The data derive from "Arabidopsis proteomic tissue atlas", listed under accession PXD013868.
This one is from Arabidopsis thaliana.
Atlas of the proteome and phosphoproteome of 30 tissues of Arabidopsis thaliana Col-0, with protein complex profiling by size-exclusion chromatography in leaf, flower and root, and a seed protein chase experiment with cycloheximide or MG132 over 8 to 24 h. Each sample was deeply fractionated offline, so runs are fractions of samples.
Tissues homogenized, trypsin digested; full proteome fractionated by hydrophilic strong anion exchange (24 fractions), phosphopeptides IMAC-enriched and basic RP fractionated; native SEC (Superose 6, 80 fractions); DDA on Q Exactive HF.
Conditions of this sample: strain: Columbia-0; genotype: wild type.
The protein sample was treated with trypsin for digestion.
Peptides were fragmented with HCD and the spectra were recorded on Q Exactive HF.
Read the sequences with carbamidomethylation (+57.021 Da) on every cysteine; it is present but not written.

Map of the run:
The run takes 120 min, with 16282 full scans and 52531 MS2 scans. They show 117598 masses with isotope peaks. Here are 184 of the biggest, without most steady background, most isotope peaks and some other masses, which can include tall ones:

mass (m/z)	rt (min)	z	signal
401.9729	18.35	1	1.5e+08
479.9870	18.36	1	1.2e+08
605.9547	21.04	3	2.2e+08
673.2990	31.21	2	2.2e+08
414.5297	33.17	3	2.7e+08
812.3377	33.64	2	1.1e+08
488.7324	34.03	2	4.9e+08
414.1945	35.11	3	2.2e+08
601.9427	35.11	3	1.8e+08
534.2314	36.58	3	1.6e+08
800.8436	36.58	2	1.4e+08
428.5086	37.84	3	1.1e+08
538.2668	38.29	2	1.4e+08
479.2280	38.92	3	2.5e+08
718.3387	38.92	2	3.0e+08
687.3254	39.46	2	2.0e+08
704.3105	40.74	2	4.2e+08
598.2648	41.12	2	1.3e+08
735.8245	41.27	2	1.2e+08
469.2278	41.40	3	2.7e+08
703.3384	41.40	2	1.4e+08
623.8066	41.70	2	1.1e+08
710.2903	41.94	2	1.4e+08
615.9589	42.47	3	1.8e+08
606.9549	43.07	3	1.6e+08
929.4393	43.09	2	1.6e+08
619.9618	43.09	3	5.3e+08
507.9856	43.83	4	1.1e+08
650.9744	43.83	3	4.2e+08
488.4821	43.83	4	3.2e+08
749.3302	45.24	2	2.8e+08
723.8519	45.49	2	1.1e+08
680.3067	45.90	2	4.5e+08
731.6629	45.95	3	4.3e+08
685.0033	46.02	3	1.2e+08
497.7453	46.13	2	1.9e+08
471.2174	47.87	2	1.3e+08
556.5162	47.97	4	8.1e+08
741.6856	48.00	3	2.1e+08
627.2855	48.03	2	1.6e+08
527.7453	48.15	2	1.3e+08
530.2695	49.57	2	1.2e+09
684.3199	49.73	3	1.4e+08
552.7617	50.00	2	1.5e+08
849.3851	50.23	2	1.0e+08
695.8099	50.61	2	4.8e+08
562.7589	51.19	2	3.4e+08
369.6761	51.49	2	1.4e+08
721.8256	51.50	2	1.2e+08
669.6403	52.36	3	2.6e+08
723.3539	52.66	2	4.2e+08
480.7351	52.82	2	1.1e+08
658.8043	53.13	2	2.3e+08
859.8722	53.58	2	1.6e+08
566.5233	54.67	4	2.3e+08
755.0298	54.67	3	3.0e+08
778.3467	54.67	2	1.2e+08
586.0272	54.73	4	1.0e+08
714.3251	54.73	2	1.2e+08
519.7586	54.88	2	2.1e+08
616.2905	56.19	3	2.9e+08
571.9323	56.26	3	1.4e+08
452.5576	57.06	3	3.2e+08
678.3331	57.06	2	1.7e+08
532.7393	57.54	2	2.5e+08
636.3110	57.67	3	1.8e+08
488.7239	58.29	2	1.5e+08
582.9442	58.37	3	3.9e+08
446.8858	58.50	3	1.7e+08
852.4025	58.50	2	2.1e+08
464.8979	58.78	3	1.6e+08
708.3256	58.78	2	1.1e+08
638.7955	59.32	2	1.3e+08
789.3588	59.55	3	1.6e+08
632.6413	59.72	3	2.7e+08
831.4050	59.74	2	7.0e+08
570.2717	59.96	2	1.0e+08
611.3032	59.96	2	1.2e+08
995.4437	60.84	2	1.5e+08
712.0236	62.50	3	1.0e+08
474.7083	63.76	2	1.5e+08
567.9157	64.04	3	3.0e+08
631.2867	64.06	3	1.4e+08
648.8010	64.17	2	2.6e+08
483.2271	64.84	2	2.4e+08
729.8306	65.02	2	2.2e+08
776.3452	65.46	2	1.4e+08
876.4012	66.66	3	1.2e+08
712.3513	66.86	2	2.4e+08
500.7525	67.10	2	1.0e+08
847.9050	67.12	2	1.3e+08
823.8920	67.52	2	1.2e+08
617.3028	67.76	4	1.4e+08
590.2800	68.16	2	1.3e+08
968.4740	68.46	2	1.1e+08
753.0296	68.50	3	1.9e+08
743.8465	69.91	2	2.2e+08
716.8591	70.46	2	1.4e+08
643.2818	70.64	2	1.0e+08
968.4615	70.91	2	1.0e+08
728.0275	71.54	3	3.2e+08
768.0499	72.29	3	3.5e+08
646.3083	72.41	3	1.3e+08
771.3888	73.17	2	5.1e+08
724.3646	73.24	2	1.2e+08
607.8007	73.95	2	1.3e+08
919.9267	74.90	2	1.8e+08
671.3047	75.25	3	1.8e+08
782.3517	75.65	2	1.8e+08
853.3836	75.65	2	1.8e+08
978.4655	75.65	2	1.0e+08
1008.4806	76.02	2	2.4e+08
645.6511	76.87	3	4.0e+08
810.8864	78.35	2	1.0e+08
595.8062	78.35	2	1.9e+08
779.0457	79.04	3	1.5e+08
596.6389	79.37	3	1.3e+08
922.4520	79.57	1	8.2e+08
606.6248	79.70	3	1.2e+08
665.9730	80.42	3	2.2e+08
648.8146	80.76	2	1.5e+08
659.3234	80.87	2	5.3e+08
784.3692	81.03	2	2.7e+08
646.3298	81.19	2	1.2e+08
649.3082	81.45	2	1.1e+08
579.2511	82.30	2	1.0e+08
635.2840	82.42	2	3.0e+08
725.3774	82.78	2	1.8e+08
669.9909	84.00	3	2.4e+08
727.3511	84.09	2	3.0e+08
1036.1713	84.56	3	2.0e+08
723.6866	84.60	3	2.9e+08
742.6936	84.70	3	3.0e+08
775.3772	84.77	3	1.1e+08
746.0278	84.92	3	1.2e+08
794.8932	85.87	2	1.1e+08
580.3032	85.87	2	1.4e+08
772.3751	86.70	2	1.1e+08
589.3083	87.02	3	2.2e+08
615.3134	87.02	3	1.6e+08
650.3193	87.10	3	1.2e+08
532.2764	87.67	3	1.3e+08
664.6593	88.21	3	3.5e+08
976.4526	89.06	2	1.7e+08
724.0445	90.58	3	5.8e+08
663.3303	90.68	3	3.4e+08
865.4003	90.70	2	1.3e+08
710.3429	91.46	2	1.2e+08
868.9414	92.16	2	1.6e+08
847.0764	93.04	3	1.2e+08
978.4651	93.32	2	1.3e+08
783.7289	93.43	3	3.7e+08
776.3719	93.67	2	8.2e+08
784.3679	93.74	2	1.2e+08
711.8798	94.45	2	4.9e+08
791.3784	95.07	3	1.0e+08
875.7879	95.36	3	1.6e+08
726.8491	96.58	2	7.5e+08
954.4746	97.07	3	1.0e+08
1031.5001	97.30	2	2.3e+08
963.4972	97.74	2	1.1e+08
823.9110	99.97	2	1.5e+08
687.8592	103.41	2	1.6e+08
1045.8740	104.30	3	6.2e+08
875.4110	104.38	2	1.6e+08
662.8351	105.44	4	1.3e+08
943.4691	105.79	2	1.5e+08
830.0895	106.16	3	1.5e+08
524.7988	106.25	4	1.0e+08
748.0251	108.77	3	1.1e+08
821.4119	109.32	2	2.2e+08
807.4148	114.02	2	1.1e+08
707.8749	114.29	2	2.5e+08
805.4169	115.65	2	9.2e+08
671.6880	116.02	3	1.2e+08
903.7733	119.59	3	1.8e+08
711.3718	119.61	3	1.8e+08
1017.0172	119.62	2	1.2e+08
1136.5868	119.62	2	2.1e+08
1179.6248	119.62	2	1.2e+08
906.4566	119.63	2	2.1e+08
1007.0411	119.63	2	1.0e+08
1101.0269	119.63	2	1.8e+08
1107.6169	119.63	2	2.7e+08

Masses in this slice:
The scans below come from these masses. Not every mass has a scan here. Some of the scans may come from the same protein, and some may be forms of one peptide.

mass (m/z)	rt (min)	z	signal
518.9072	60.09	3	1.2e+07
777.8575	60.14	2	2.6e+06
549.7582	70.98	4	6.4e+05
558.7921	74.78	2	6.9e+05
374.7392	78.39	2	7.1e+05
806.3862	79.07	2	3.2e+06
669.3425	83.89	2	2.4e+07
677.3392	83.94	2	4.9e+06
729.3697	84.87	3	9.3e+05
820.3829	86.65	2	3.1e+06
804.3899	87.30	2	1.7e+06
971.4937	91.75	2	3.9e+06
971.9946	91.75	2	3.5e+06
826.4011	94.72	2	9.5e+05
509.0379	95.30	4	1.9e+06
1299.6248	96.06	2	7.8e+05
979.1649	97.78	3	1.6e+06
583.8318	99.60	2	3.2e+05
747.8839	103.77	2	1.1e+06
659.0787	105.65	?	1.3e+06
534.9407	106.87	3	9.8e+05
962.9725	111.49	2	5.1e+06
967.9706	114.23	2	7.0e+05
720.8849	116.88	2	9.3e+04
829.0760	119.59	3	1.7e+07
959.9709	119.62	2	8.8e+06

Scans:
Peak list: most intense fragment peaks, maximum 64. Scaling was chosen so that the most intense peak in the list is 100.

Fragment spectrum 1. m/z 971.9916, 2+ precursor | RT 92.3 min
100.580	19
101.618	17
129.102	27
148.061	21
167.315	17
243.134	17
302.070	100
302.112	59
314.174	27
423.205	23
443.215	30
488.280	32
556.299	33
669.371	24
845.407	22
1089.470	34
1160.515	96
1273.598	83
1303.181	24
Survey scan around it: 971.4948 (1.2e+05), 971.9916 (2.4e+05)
Fragment assignments:
488.280 → y5+
845.407 → y9+
423.205 → y9++
1089.470 → y11+
1160.515 → y12+
1273.598 → y13+
314.174 → b3+
443.215 → b4+
556.299 → b5+
669.371 → b6+
129.102 → y1-H2O+
243.134 → internal-EL
Interpretation: AELELLLADENAGDGNGLK with an M+1 precursor (fairly high)
From: Pre-rRNA-processing ESF1-like protein (At3g01160, Q9MAC6)

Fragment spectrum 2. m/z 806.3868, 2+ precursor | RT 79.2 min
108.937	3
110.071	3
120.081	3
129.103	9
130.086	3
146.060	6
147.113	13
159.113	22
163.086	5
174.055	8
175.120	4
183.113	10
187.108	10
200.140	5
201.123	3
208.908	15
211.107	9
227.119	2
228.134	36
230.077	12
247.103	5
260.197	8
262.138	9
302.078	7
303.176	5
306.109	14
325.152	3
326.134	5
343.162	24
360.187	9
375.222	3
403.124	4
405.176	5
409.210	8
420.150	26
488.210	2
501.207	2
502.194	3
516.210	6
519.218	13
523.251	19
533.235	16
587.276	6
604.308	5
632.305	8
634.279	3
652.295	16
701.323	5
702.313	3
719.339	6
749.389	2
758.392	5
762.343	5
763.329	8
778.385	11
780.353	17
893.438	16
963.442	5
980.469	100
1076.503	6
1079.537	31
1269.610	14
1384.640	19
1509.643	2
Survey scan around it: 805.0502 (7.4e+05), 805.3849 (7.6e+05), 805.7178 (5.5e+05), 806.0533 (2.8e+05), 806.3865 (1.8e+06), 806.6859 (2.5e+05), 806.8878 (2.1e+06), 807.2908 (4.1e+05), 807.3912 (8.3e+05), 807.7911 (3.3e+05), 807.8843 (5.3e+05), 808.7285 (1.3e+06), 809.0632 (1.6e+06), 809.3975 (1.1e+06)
Fragment assignments:
147.113 → y1+
262.138 → y2+
409.210 → y3+
523.251 → y4+
652.295 → y5+
780.353 → y6+
893.438 → y7+
980.469 → y8+
1079.537 → y9+
1269.610 → y10+
1384.640 → y11+
228.134 → b2+
343.162 → b3+
533.235 → b4+
632.305 → b5+
719.339 → b6+
129.103 → y1-H2O+
130.086 → y1-NH3+
634.279 → y5-H2O+
762.343 → y6-H2O+
763.329 → y6-NH3+
963.442 → y8-NH3+
211.107 → b2-NH3+
325.152 → b3-H2O+
326.134 → b3-NH3+
516.210 → b4-NH3+
701.323 → b6-H2O+
702.313 → b6-NH3+
200.140 → a2+
604.308 → a5+
159.113 → internal-VS-CO
183.113 → internal-SL-H2O
187.108 → internal-VS
201.123 → internal-SL
230.077 → internal-ND
306.109 → internal-DW(kyn)
405.176 → internal-DW(kyn)V
420.150 → internal-NDW(kyn)
519.218 → internal-NDW(kyn)V
120.081 → immonium F
Interpretation: INDW(kyn)VSLQENFDK (fairly high)
From: Eukaryotic translation initiation factor 3 subunit C (TIF3C1, O49160)

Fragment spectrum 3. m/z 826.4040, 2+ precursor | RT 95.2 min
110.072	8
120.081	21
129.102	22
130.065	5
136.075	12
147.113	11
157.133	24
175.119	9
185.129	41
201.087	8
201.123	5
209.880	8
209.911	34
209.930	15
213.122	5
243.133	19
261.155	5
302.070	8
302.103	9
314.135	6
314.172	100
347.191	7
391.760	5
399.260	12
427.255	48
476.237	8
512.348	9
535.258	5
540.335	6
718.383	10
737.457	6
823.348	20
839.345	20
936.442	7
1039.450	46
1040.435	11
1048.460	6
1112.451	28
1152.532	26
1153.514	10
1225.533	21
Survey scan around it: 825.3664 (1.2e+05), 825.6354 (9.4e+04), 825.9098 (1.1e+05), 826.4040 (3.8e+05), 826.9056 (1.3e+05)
Fragment assignments:
147.113 → y1+
347.191 → y3+
476.237 → y4+
839.345 → y7+
1112.451 → y9+
1225.533 → y10+
185.129 → b2+
314.172 → b3+
427.255 → b4+
540.335 → b5+
129.102 → y1-H2O+
1048.460 → y9-CH4SO+
157.133 → a2+
399.260 → a4+
512.348 → a5+
201.087 → internal-AE
201.123 → internal-LS
243.133 → internal-EL
Interpretation: LAELLCLSM(ox)EEAEK (fairly high)
From: 26S proteasome non-ATPase regulatory subunit 12 homolog A (RPN5A, Q9FIB6)

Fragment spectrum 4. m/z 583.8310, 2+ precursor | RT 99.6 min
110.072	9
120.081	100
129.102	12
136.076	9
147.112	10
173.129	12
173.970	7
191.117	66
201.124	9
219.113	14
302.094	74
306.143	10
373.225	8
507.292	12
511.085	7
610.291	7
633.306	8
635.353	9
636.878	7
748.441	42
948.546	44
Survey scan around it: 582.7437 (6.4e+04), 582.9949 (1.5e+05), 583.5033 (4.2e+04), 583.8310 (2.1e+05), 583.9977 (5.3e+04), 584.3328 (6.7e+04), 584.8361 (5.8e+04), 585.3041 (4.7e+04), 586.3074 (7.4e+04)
Fragment assignments:
147.112 → y1+
507.292 → y4+
635.353 → y5+
748.441 → y6+
948.546 → y8+
219.113 → b2+
306.143 → b3+
129.102 → y1-H2O+
191.117 → a2+
173.129 → internal-SI-CO
201.124 → internal-SI
120.081 → immonium F
Interpretation: AFSIIQNVFK (high)
From: Histidine--tRNA ligase, cytoplasmic (At3g02760, F4IYF8)

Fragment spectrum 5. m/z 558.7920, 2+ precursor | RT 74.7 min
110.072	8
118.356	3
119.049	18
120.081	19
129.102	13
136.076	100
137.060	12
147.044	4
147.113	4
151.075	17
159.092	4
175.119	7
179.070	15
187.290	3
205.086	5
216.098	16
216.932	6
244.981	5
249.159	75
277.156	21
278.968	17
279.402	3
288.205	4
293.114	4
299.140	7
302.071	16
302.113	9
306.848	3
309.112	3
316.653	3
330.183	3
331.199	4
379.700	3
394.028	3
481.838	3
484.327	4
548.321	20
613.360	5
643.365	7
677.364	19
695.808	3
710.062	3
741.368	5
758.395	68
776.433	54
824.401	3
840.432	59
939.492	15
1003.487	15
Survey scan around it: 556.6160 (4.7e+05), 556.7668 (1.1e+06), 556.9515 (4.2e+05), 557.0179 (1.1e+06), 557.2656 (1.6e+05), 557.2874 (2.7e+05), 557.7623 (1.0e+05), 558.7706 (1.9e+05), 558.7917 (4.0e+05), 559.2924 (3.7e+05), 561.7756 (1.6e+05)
Fragment assignments:
175.119 → y1+
288.205 → y2+
548.321 → y4+
677.364 → y5+
840.432 → y6+
1003.487 → y7+
277.156 → b2+
484.327 → y4-CH4SO+
330.183 → y5-H2O++
776.433 → y6-CH4SO+
939.492 → y7-CH4SO+
249.159 → a2+
293.114 → internal-YE
136.076 → immonium Y
Interpretation: IYYELM(ox)IR (high)
From: 26S proteasome non-ATPase regulatory subunit 12 homolog A (RPN5A, Q9FIB6) (or a close relative)

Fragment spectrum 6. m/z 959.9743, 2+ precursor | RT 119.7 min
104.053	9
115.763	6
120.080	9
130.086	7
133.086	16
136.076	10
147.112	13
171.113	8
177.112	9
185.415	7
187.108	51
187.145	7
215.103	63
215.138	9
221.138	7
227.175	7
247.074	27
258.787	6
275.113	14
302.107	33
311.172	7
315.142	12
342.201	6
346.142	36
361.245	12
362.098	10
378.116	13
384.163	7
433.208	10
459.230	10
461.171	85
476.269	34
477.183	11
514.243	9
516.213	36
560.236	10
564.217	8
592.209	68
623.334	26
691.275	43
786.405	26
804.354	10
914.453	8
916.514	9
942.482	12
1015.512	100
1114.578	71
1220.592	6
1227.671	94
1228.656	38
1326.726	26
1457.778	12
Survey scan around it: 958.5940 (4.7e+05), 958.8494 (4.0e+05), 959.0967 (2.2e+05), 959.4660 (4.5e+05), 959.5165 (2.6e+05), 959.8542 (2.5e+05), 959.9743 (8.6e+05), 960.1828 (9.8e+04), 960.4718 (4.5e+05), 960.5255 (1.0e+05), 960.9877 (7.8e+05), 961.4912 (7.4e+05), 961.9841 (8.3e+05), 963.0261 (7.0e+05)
Fragment assignments:
147.112 → y1+
361.245 → y3+
476.269 → y4+
623.334 → y5+
786.405 → y6+
914.453 → y7+
1015.512 → y8+
1114.578 → y9+
1227.671 → y10+
1326.726 → y11+
1457.778 → y12+
215.103 → b2+
346.142 → b3+
461.171 → b4+
592.209 → b5+
691.275 → b6+
804.354 → b7+
130.086 → y1-NH3+
187.108 → a2+
564.217 → a5+
187.145 → internal-TL-CO
215.138 → internal-TL
247.074 → internal-MD
378.116 → internal-MDM
477.183 → internal-VMDM
104.053 → immonium M
120.080 → immonium F
136.076 → immonium Y
Interpretation: DVMDMVLVTQYFDTLK with an M+1 precursor (high)
From: Hypersensitive-induced response protein 2 (HIR2, Q9CAR7)

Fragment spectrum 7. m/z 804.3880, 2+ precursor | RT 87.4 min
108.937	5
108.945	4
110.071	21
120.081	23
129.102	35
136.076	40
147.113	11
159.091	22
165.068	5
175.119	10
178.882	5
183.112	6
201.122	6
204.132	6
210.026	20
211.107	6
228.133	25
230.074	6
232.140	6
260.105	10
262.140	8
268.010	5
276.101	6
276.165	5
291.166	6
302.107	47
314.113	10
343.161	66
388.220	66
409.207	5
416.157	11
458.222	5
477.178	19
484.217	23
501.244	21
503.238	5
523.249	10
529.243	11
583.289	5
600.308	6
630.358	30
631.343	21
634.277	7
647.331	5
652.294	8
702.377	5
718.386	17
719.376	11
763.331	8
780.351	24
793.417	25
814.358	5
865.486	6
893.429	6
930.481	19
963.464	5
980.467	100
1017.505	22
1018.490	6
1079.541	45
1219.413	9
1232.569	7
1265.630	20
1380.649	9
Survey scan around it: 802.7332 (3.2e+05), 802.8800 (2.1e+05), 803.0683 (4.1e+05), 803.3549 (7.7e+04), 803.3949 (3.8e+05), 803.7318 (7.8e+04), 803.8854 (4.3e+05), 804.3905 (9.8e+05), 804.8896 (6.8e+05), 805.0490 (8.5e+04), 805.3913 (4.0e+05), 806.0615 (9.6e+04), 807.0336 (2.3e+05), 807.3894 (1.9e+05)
Compared with scan 2, the neutral mass is about 4.00 Da lighter. The peaks in common include scan 2's y2+, y3+, y4+, y5+, y6+, y7+, y8+ and y9+. Shifted by that mass: that scan's b4+ to 529.243, y10+ to 1265.630, y11+ to 1380.649.
Fragment assignments:
147.113 → y1+
262.140 → y2+
409.207 → y3+
523.249 → y4+
652.294 → y5+
780.351 → y6+
893.429 → y7+
980.467 → y8+
1079.541 → y9+
1265.630 → y10+
1380.649 → y11+
228.133 → b2+
343.161 → b3+
529.243 → b4+
129.102 → y1-H2O+
634.277 → y5-H2O+
763.331 → y6-NH3+
211.107 → b2-NH3+
501.244 → a4+
183.112 → internal-SL-H2O
201.122 → internal-SL
416.157 → internal-NDW
458.222 → internal-SLQE
120.081 → immonium F
159.091 → immonium W
Interpretation: INDWVSLQENFDK (high)
From: Eukaryotic translation initiation factor 3 subunit C (TIF3C1, O49160)

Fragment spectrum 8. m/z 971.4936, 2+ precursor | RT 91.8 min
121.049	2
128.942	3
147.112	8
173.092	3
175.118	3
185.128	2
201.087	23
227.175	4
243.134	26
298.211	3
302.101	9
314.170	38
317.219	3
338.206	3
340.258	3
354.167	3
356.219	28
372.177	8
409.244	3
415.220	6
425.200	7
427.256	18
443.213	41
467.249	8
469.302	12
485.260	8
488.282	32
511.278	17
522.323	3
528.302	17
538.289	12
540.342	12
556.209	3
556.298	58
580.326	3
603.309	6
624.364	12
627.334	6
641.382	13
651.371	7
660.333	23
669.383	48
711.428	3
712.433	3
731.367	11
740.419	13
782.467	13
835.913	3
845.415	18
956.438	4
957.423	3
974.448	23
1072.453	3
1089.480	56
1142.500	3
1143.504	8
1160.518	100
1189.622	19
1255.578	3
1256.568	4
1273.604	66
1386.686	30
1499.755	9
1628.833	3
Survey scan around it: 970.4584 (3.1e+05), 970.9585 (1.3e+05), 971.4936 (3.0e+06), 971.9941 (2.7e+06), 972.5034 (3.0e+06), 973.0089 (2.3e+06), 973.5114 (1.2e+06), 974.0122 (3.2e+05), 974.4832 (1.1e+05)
Fragment assignments:
147.112 → y1+
317.219 → y3+
488.282 → y5+
603.309 → y6+
660.333 → y7+
731.367 → y8+
845.415 → y9+
974.448 → y10+
1089.480 → y11+
1160.518 → y12+
1273.604 → y13+
1386.686 → y14+
1499.755 → y15+
201.087 → b2+
314.170 → b3+
443.213 → b4+
556.298 → b5+
669.383 → b6+
782.467 → b7+
956.438 → y10-H2O+
957.423 → y10-NH3+
1072.453 → y11-NH3+
1142.500 → y12-H2O+
1255.578 → y13-H2O+
1256.568 → y13-NH3+
425.200 → b4-H2O+
538.289 → b5-H2O+
651.371 → b6-H2O+
173.092 → a2+
415.220 → a4+
528.302 → a5+
641.382 → a6+
185.128 → internal-LA
227.175 → internal-LL
243.134 → internal-EL
298.211 → internal-LLA
338.206 → internal-LEL-H2O
340.258 → internal-LLL
354.167 → internal-ELE-H2O
356.219 → internal-LEL
372.177 → internal-ELE
469.302 → internal-LELL
485.260 → internal-ELEL
Interpretation: AELELLLADENAGDGNGLK (high)
From: Pre-rRNA-processing ESF1-like protein (At3g01160, Q9MAC6)

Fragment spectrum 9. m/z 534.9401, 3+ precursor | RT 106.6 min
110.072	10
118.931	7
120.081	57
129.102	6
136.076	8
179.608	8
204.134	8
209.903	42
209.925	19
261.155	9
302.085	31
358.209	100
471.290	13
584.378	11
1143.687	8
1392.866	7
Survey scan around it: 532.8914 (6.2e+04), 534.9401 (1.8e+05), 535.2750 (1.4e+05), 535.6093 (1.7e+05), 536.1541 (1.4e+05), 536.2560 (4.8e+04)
Fragment assignments:
204.134 → y2+
261.155 → y3+
358.209 → y4+
179.608 → y4++
471.290 → y5+
584.378 → y6+
129.102 → y1-H2O+
110.072 → immonium H
120.081 → immonium F
Interpretation: FDWHAFSQLLPGGK (fairly high)
From: ATP-dependent zinc metalloprotease FTSH 12, chloroplastic (FTSH12, Q9SAJ3)

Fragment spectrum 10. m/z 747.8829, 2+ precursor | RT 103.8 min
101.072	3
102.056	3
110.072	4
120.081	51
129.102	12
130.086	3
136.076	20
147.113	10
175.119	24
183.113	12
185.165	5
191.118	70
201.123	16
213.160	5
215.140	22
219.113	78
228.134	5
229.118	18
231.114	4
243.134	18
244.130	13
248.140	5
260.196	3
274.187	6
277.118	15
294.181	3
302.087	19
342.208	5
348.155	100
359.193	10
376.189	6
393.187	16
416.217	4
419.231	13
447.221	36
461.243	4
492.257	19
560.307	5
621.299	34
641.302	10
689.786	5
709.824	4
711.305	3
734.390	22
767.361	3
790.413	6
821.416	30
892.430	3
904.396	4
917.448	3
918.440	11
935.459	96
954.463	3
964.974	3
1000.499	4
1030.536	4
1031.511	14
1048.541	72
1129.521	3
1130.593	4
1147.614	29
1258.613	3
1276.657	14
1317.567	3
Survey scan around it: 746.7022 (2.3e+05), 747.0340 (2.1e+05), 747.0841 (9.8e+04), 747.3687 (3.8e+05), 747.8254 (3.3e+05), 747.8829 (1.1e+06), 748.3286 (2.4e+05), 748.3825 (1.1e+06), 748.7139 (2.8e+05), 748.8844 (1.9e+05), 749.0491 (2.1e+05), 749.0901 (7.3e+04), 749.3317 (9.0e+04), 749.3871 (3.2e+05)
Fragment assignments:
175.119 → y1+
393.187 → y2+
492.257 → y3+
621.299 → y4+
734.390 → y5+
821.416 → y6+
935.459 → y7+
1048.541 → y8+
1147.614 → y9+
1276.657 → y10+
219.113 → b2+
348.155 → b3+
447.221 → b4+
560.307 → b5+
917.448 → y7-H2O+
918.440 → y7-NH3+
1030.536 → y8-H2O+
1031.511 → y8-NH3+
1130.593 → y9-NH3+
191.118 → a2+
419.231 → a4+
183.113 → internal-SL-H2O
185.165 → internal-VL-CO
201.123 → internal-SL
213.160 → internal-VL
215.140 → internal-LE-CO
228.134 → internal-LN
229.118 → internal-EV
243.134 → internal-LE
277.118 → internal-FE
376.189 → internal-FEV
102.056 → immonium E
120.081 → immonium F
Interpretation: AFEVLNSLEVW(diox)R (fairly high)
From: Eukaryotic translation initiation factor 3 subunit C (TIF3C1, O49160)

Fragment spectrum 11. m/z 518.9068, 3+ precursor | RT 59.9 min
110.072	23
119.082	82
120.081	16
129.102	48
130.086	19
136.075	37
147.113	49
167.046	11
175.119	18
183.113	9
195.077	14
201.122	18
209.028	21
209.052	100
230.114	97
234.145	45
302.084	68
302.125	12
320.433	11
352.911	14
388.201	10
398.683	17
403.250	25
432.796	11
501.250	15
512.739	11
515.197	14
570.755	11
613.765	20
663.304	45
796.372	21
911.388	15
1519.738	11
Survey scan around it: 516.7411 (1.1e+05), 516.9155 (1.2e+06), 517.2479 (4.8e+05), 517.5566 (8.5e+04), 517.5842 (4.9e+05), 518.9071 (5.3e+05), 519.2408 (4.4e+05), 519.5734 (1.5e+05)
Fragment assignments:
147.113 → y1+
234.145 → y2+
796.372 → y6+
398.683 → y6++
911.388 → y7+
512.739 → y8++
613.765 → y10++
663.304 → y11++
230.114 → b2+
129.102 → y1-H2O+
130.086 → y1-NH3+
570.755 → b10-H2O++
110.072 → immonium H
120.081 → immonium F
136.075 → immonium Y
Interpretation: TQVSDLDHDFYSK (high)
From: Probable pinoresinol-lariciresinol reductase 3 (PLR3, O65679)

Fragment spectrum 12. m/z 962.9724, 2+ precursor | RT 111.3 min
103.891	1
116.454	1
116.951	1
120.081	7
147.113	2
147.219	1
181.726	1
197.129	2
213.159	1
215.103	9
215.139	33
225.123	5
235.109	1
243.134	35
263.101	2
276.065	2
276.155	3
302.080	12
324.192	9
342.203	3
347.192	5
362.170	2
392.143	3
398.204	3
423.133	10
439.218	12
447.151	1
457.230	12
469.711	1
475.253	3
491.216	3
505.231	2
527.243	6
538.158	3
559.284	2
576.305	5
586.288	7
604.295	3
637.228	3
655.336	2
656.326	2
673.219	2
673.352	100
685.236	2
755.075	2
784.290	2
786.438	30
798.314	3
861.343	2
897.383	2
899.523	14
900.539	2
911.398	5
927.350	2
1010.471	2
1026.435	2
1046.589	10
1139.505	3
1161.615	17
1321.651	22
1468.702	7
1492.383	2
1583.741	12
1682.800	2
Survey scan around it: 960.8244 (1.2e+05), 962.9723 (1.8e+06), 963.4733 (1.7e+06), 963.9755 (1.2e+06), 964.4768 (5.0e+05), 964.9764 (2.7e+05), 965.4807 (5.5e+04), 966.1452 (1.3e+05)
Fragment assignments:
147.113 → y1+
276.155 → y2+
347.192 → y3+
475.253 → y4+
576.305 → y5+
673.352 → y6+
786.438 → y7+
899.523 → y8+
1046.589 → y9+
1161.615 → y10+
1321.651 → y11+
1468.702 → y12+
1583.741 → y13+
1682.800 → y14+
243.134 → b2+
342.203 → b3+
457.230 → b4+
604.295 → b5+
1026.435 → b8+
1139.505 → b9+
655.336 → y6-H2O+
656.326 → y6-NH3+
225.123 → b2-H2O+
324.192 → b3-H2O+
439.218 → b4-H2O+
586.288 → b5-H2O+
861.343 → b7-H2O+
215.139 → a2+
213.159 → internal-IV
215.103 → internal-VD
235.109 → internal-DF-CO
263.101 → internal-DF
276.065 → internal-CD
362.170 → internal-VDF
398.204 → internal-PTQA
423.133 → internal-DFC
527.243 → internal-PTQAE
538.158 → internal-DFCD
120.081 → immonium F
Interpretation: EIVDFCDFLLPTQAEK (high)
From: polynucleotide adenylyltransferase (Q9FHZ9)

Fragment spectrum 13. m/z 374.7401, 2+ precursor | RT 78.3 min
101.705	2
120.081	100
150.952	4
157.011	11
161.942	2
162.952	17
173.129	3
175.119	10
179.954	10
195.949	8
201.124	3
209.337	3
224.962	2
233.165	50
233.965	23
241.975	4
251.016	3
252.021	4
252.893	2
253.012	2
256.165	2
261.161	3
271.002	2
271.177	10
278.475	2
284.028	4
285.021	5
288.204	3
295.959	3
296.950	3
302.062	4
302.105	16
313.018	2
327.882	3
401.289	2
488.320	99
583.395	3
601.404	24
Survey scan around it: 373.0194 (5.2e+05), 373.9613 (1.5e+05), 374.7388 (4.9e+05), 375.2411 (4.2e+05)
Fragment assignments:
488.320 → y5+
601.404 → y6+
261.161 → b2+
201.124 → y2-NH3+
271.177 → y3-H2O+
233.165 → a2+
120.081 → immonium F
Interpretation: FLAKAAK (low)
From: Uncharacterized protein AT4g28150 (At4g28150, Q9M0J2), if the peptide is right

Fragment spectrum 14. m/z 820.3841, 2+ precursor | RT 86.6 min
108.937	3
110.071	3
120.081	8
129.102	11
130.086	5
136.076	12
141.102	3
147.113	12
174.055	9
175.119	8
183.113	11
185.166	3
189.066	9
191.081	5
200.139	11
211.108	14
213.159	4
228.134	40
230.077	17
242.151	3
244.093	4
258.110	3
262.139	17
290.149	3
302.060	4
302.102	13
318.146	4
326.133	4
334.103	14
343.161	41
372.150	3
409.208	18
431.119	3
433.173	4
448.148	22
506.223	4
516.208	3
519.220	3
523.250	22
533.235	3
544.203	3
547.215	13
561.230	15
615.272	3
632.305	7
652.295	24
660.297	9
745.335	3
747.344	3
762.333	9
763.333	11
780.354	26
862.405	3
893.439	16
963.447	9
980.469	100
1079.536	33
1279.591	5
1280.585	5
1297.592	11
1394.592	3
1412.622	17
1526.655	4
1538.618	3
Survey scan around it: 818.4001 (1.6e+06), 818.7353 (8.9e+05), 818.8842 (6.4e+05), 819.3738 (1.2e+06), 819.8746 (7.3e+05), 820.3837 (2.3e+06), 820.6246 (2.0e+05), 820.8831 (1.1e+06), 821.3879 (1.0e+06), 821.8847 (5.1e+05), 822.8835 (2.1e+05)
Relative to scan 7, this peptide measures about 31.99 Da heavier. The peaks in common include that scan's y2+, y3+, y4+, y5+, y6+, y7+, y8+ and y9+. Moved by the same mass: that scan's b4+ to 561.230, y11+ to 1412.622.
Fragment assignments:
147.113 → y1+
262.139 → y2+
409.208 → y3+
523.250 → y4+
652.295 → y5+
780.354 → y6+
893.439 → y7+
980.469 → y8+
1079.536 → y9+
1412.622 → y11+
228.134 → b2+
343.161 → b3+
561.230 → b4+
660.297 → b5+
129.102 → y1-H2O+
130.086 → y1-NH3+
506.223 → y4-NH3+
963.447 → y8-NH3+
1279.591 → y10-H2O+
1280.585 → y10-NH3+
211.108 → b2-NH3+
326.133 → b3-NH3+
544.203 → b4-NH3+
200.139 → a2+
533.235 → a4+
632.305 → a5+
230.077 → internal-ND
242.151 → internal-LQ
244.093 → internal-EN
258.110 → internal-QE
290.149 → internal-W(diox)V-CO
318.146 → internal-W(diox)V
334.103 → internal-DW(diox)
372.150 → internal-QEN
433.173 → internal-DW(diox)V
448.148 → internal-NDW(diox)
519.220 → internal-QENF
547.215 → internal-NDW(diox)V
120.081 → immonium F
Interpretation: INDW(diox)VSLQENFDK (fairly high)
From: Eukaryotic translation initiation factor 3 subunit C (TIF3C1, O49160)

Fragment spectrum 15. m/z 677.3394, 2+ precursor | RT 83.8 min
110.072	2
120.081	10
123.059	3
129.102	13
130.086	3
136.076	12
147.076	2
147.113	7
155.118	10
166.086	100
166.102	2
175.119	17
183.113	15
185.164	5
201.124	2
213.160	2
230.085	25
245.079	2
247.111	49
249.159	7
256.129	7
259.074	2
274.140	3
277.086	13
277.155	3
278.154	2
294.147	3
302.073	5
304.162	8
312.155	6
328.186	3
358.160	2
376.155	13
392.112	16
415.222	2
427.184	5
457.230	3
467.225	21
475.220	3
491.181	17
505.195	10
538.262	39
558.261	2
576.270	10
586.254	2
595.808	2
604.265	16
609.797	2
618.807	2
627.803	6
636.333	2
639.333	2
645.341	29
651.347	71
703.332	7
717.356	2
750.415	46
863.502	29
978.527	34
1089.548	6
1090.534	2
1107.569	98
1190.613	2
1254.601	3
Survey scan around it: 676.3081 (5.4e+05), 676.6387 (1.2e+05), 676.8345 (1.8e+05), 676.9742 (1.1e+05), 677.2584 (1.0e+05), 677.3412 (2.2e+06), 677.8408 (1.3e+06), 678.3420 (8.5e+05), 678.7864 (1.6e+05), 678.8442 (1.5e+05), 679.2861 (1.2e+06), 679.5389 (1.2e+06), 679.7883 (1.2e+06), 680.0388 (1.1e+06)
Fragment assignments:
175.119 → y1+
304.162 → y2+
467.225 → y3+
538.262 → y4+
651.347 → y5+
750.415 → y6+
863.502 → y7+
978.527 → y8+
1107.569 → y9+
1254.601 → y10+
627.803 → y10++
247.111 → b2+
376.155 → b3+
491.181 → b4+
604.265 → b5+
703.332 → b6+
1090.534 → y9-NH3+
1190.613 → y10-CH4SO+
595.808 → y10-CH4SO++
183.113 → b2-CH4SO+
312.155 → b3-CH4SO+
427.184 → b4-CH4SO+
586.254 → b5-H2O+
639.333 → b6-CH4SO+
576.270 → a5+
645.341 → precursor-CH4SO++
185.164 → internal-LV-CO
213.160 → internal-LV
245.079 → internal-ED
259.074 → internal-M(ox)E-H2O
277.086 → internal-M(ox)E
328.186 → internal-DLV
358.160 → internal-EDL
392.112 → internal-M(ox)ED
457.230 → internal-EDLV
505.195 → internal-M(ox)EDL
136.076 → immonium Y
Interpretation: VM(ox)EDLVLAYER (high)
From: Uncharacterized protein At2g38430 (At2g38430, O80908)

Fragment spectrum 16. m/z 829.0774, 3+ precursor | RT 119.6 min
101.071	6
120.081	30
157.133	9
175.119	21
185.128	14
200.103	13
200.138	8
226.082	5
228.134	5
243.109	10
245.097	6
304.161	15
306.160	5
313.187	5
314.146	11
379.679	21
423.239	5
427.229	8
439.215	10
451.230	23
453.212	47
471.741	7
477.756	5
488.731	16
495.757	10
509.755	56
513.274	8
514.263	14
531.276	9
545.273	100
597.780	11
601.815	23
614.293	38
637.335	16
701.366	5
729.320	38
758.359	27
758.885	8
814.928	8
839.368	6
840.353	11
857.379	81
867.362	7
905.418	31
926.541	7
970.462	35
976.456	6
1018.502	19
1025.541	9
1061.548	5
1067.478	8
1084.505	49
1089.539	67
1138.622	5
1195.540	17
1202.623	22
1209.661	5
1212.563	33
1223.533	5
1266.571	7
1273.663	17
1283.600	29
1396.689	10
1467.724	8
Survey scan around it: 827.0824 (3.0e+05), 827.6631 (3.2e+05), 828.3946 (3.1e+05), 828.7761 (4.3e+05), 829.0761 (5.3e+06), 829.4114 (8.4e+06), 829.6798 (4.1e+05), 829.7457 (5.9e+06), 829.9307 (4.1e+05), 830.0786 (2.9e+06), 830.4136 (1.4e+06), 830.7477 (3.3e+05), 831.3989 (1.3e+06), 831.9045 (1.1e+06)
Fragment assignments:
175.119 → y1+
304.161 → y2+
451.230 → y3+
614.293 → y4+
729.320 → y5+
857.379 → y6+
970.462 → y7+
1084.505 → y8+
1212.563 → y9+
1283.600 → y10+
1396.689 → y11+
1467.724 → y12+
514.263 → b4+
306.160 → b5++
379.679 → b6++
905.418 → b7+
453.212 → b7++
1018.502 → b8+
509.755 → b8++
1089.539 → b9+
545.273 → b9++
1202.623 → b10+
601.815 → b10++
1273.663 → b11+
637.335 → b11++
701.366 → b12++
814.928 → b14++
839.368 → y6-H2O+
840.353 → y6-NH3+
1067.478 → y8-NH3+
1195.540 → y9-NH3+
597.780 → y9-H2O++
1266.571 → y10-NH3+
1025.541 → b9-CH4SO+
1138.622 → b10-CH4SO+
1209.661 → b11-CH4SO+
1061.548 → a9+
157.133 → internal-LA-CO
185.128 → internal-LA
200.103 → internal-AQ
200.138 → internal-NI-CO
228.134 → internal-NI
243.109 → internal-QN
245.097 → internal-PM(ox)
313.187 → internal-LAQ
314.146 → internal-AQN
427.229 → internal-LAQN
101.071 → immonium Q
120.081 → immonium F
Interpretation: LRDEPM(ox)FLALAQNIQDYFER (high)
From: Eukaryotic translation initiation factor 3 subunit C (TIF3C1, O49160)

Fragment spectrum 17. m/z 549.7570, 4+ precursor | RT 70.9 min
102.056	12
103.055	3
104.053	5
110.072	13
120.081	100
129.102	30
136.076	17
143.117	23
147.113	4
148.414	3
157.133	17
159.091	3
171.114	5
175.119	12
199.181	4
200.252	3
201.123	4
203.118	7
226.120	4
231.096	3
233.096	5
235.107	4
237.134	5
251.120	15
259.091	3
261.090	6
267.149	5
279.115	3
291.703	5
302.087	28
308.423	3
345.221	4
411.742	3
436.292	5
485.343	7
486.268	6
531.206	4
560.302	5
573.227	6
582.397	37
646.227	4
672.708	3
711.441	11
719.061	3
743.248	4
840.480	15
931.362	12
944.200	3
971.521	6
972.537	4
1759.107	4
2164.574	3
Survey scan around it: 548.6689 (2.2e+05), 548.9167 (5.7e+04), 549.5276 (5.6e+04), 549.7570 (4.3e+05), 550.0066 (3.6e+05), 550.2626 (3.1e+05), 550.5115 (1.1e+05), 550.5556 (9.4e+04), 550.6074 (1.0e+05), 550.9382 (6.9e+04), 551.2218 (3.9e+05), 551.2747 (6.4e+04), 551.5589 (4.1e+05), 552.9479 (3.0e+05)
Fragment assignments:
147.113 → y1+
485.343 → y4+
582.397 → y5+
291.703 → y5++
711.441 → y6+
840.480 → y7+
971.521 → y8+
486.268 → y8++
171.114 → b2+
931.362 → b9+
129.102 → y1-H2O+
411.742 → y7-H2O++
531.206 → b10-NH3++
143.117 → a2+
231.096 → internal-EE-CO
233.096 → internal-ME-CO
251.120 → internal-FM-CO
259.091 → internal-EE
261.090 → internal-ME
279.115 → internal-FM
436.292 → internal-PPLK
102.056 → immonium E
104.053 → immonium M
120.081 → immonium F
Interpretation: AVKDDGDDDFFMEEPPLKK (fairly high)
From: Pre-rRNA-processing ESF1-like protein (At3g01160, Q9MAC6)

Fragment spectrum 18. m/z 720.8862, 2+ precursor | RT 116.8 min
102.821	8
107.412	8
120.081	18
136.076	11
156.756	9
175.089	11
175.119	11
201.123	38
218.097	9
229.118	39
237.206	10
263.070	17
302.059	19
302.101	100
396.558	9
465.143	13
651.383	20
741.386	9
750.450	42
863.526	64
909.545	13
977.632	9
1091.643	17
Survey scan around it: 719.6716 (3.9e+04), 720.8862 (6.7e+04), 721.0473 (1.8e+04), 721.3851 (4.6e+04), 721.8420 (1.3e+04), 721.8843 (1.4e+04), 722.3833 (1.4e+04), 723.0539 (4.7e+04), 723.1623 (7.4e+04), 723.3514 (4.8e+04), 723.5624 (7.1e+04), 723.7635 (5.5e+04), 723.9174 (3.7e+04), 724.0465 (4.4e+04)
Fragment assignments:
175.119 → y1+
651.383 → y5+
750.450 → y6+
863.526 → y7+
1091.643 → y9+
465.143 → b4+
175.089 → a2+
136.076 → immonium Y
Interpretation: AMM(ox)DILVSLIYR (fairly high) or AM(ox)MDILVSLIYR (very low)
These differ only in where the modification sits.
From: Eukaryotic translation initiation factor 3 subunit C (TIF3C1, O49160)

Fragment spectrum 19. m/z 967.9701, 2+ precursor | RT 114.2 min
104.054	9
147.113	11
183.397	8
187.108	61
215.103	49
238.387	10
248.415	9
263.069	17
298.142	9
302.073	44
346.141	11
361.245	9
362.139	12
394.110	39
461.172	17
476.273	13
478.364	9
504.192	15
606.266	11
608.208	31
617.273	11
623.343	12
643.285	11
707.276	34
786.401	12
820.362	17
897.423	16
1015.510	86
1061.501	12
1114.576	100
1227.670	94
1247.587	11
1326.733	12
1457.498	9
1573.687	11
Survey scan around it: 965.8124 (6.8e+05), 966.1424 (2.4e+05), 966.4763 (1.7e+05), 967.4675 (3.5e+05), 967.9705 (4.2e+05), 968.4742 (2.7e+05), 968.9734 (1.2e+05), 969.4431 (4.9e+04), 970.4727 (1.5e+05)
Fragment assignments:
147.113 → y1+
361.245 → y3+
476.273 → y4+
623.343 → y5+
786.401 → y6+
1015.510 → y8+
1114.576 → y9+
1227.670 → y10+
1326.733 → y11+
215.103 → b2+
346.141 → b3+
461.172 → b4+
608.208 → b5+
707.276 → b6+
820.362 → b7+
1573.687 → b13+
187.108 → a2+
263.069 → internal-DM(ox)
362.139 → internal-DM(ox)V
394.110 → internal-MDM(ox)
104.054 → immonium M
Interpretation: DVMDM(ox)VLVTQYFDTLK with an M+1 precursor (fairly high)
From: Hypersensitive-induced response protein 2 (HIR2, Q9CAR7)

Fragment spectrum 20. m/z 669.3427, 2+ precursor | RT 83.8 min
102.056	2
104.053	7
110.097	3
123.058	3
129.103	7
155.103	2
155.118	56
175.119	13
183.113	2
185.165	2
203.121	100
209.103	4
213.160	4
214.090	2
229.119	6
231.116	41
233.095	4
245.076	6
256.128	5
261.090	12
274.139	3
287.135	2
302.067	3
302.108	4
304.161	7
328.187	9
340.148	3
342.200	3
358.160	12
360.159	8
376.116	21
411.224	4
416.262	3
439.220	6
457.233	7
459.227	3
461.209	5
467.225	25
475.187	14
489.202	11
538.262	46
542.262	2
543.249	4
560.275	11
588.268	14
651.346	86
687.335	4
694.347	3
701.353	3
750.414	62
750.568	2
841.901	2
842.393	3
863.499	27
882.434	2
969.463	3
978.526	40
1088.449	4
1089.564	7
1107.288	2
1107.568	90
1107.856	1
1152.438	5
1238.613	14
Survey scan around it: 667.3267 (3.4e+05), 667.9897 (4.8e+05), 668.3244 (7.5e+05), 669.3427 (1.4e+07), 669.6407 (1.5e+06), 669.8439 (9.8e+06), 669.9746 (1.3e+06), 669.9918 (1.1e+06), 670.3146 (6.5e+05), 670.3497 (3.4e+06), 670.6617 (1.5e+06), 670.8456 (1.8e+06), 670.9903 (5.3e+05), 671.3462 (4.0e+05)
Relative to scan 15, this peptide measures about 15.99 Da lighter. Shared peaks include that scan's y2+, y3+, y4+, y5+, y6+, y7+, y8+ and y9+. Shifted by that mass: scan 15's b2+ to 231.116, b3+ to 360.159, b4+ to 475.187, b5+ to 588.268, b6+ to 687.335.
Fragment assignments:
175.119 → y1+
304.161 → y2+
467.225 → y3+
538.262 → y4+
651.346 → y5+
750.414 → y6+
863.499 → y7+
978.526 → y8+
1107.568 → y9+
1238.613 → y10+
231.116 → b2+
360.159 → b3+
475.187 → b4+
588.268 → b5+
687.335 → b6+
287.135 → y2-NH3+
1089.564 → y9-H2O+
203.121 → a2+
560.275 → a5+
185.165 → internal-LV-CO
213.160 → internal-LV
229.119 → internal-DL
233.095 → internal-ME-CO
245.076 → internal-ED
261.090 → internal-ME
328.187 → internal-DLV
340.148 → internal-EDL-H2O
358.160 → internal-EDL
376.116 → internal-MED
489.202 → internal-MEDL
102.056 → immonium E
104.053 → immonium M
Interpretation: VMEDLVLAYER (high)
From: Uncharacterized protein At2g38430 (At2g38430, O80908)

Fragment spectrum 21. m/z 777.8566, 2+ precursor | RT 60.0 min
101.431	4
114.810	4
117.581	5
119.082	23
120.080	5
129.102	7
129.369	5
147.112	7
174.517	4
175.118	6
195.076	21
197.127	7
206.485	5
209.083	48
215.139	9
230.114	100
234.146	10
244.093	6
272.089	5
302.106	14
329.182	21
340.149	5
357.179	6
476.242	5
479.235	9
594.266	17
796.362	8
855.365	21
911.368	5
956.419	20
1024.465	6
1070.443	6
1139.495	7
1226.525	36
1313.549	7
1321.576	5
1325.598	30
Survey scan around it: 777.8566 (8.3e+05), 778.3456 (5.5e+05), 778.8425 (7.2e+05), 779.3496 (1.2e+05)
Same neutral mass as scan 11, in a different charge state and at about the same time. Shared peaks include scan 11's b2+, y1+, y2+ and y6+.
Fragment assignments:
147.112 → y1+
234.146 → y2+
796.362 → y6+
1024.465 → y8+
1139.495 → y9+
1226.525 → y10+
1325.598 → y11+
230.114 → b2+
329.182 → b3+
1321.576 → b11+
129.102 → y1-H2O+
120.080 → immonium F
Interpretation: TQVSDLDHDFYSK (high)
From: Probable pinoresinol-lariciresinol reductase 3 (PLR3, O65679)

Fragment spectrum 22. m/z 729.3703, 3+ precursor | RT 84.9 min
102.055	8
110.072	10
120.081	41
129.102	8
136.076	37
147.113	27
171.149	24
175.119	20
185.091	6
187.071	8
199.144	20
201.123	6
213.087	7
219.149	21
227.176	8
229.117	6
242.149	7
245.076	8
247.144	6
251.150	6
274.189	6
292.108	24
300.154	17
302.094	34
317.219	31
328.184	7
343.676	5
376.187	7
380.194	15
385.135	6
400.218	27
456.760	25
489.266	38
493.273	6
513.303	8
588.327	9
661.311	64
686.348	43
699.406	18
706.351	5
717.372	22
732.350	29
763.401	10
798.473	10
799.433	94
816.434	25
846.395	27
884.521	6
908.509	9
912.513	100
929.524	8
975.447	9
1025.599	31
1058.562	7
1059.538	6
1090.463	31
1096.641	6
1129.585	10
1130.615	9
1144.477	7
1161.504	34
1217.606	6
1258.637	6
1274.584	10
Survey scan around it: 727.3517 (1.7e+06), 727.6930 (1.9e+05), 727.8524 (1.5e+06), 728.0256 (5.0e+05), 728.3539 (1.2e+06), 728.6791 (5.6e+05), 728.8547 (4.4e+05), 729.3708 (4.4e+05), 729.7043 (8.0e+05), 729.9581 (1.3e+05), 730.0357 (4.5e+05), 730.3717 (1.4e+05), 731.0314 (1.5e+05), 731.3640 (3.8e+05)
Fragment assignments:
147.113 → y1+
317.219 → y3+
489.266 → y5+
661.311 → y7+
732.350 → y8+
846.395 → y9+
975.447 → y10+
1090.463 → y11+
1161.504 → y12+
1274.584 → y13+
686.348 → b6+
343.676 → b6++
799.433 → b7+
400.218 → b7++
912.513 → b8+
456.760 → b8++
1025.599 → b9+
513.303 → b9++
1096.641 → b10+
763.401 → b14++
129.102 → y1-H2O+
1144.477 → y12-NH3+
884.521 → a8+
187.071 → internal-AD
227.176 → internal-LL
245.076 → internal-DE
300.154 → internal-LAD
102.055 → immonium E
Interpretation: SRAELELLLADENAGDGN(deam)GLK (high)
From: Pre-rRNA-processing ESF1-like protein (At3g01160, Q9MAC6)

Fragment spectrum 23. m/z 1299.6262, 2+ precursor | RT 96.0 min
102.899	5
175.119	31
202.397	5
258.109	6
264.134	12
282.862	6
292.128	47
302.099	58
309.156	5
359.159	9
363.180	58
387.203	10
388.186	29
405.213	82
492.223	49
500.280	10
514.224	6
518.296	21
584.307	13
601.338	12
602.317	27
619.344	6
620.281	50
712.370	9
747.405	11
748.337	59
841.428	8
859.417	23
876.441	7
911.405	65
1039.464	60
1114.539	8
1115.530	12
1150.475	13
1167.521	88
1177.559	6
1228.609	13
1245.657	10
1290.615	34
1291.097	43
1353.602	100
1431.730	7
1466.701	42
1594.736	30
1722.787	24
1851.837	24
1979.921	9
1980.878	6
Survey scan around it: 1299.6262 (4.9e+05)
Fragment assignments:
175.119 → y1+
363.180 → y3+
492.223 → y4+
620.281 → y5+
748.337 → y6+
911.405 → y7+
1039.464 → y8+
1167.521 → y9+
1353.602 → y10+
1466.701 → y11+
1594.736 → y12+
1722.787 → y13+
1851.837 → y14+
1979.921 → y15+
292.128 → b2+
405.213 → b3+
518.296 → b4+
619.344 → b5+
747.405 → b6+
876.441 → b7+
1245.657 → b10+
1431.730 → b11+
1150.475 → y9-NH3+
387.203 → b3-H2O+
388.186 → b3-NH3+
500.280 → b4-H2O+
601.338 → b5-H2O+
602.317 → b5-NH3+
859.417 → b7-NH3+
1114.539 → b9-H2O+
1115.530 → b9-NH3+
1228.609 → b10-NH3+
264.134 → a2+
1290.615 → precursor-H2O++
1291.097 → precursor-NH3++
258.109 → internal-QE
514.224 → internal-QEQQ
Interpretation: QYLLTQEQQLWQQYQQEGMR (high)
From: Probable clathrin assembly protein At4g32285 (At4g32285, Q8S9J8)

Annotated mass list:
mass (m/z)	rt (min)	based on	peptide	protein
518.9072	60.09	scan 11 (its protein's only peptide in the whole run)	TQVSDLDHDFYSK	PLR3 (rests on one peptide)
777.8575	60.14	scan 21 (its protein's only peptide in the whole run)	TQVSDLDHDFYSK	PLR3 (rests on one peptide)
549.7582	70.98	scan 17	AVKDDGDDDFFMEEPPLKK	Pre-rRNA-processing ESF1-like protein (Q9MAC6)
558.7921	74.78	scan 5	IYYELM(ox)IR	RPN5A (or a close relative)
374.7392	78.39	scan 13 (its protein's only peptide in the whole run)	FLAKAAK (uncertain)	Uncharacterized protein AT4g28150 (Q9M0J2), if the peptide is right (rests on one peptide)
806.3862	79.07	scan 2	INDW(kyn)VSLQENFDK	TIF3C1
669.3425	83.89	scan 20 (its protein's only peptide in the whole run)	VMEDLVLAYER	Uncharacterized protein At2g38430 (O80908) (rests on one peptide)
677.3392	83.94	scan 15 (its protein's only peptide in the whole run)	VM(ox)EDLVLAYER	Uncharacterized protein At2g38430 (O80908) (rests on one peptide)
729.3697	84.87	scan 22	SRAELELLLADENAGDGN(deam)GLK	Pre-rRNA-processing ESF1-like protein (Q9MAC6)
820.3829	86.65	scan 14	INDW(diox)VSLQENFDK	TIF3C1
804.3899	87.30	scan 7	INDWVSLQENFDK	TIF3C1
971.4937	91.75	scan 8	AELELLLADENAGDGNGLK	Pre-rRNA-processing ESF1-like protein (Q9MAC6)
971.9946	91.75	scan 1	AELELLLADENAGDGNGLK with an M+1 precursor	Pre-rRNA-processing ESF1-like protein (Q9MAC6)
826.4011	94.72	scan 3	LAELLCLSM(ox)EEAEK	RPN5A
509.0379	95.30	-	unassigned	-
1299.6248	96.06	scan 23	QYLLTQEQQLWQQYQQEGMR	At4g32285
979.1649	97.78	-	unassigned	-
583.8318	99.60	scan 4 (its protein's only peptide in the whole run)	AFSIIQNVFK	At3g02760 (rests on one peptide)
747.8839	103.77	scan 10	AFEVLNSLEVW(diox)R	TIF3C1
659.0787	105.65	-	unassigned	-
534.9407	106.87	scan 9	FDWHAFSQLLPGGK	FTSH12
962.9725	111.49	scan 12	EIVDFCDFLLPTQAEK	polynucleotide adenylyltransferase (Q9FHZ9)
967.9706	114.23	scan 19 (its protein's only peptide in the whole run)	DVMDM(ox)VLVTQYFDTLK with an M+1 precursor	HIR2 (rests on one peptide)
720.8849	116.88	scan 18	AMM(ox)DILVSLIYR (site uncertain)	TIF3C1
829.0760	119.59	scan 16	LRDEPM(ox)FLALAQNIQDYFER	TIF3C1
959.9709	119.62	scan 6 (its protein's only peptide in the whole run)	DVMDMVLVTQYFDTLK with an M+1 precursor	HIR2 (rests on one peptide)

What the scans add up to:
- Scans 1, 8, 17 and 22: 3 peptides of Pre-rRNA-processing ESF1-like protein (At3g01160, Q9MAC6). These scans cover residues 517-535 and 553-573 of its 713 residues.
- Scans 2, 7, 10, 14, 16 and 18: 4 peptides of Eukaryotic translation initiation factor 3 subunit C (TIF3C1, O49160). These scans cover residues 76-88, 385-404, 478-489 and 683-694 of its 900 residues.
- Scans 3 and 5: 2 peptides of 26S proteasome non-ATPase regulatory subunit 12 homolog A (RPN5A, Q9FIB6). These scans cover residues 215-222 and 361-374 of its 442 residues. 1 of the peptides could also come from a close relative.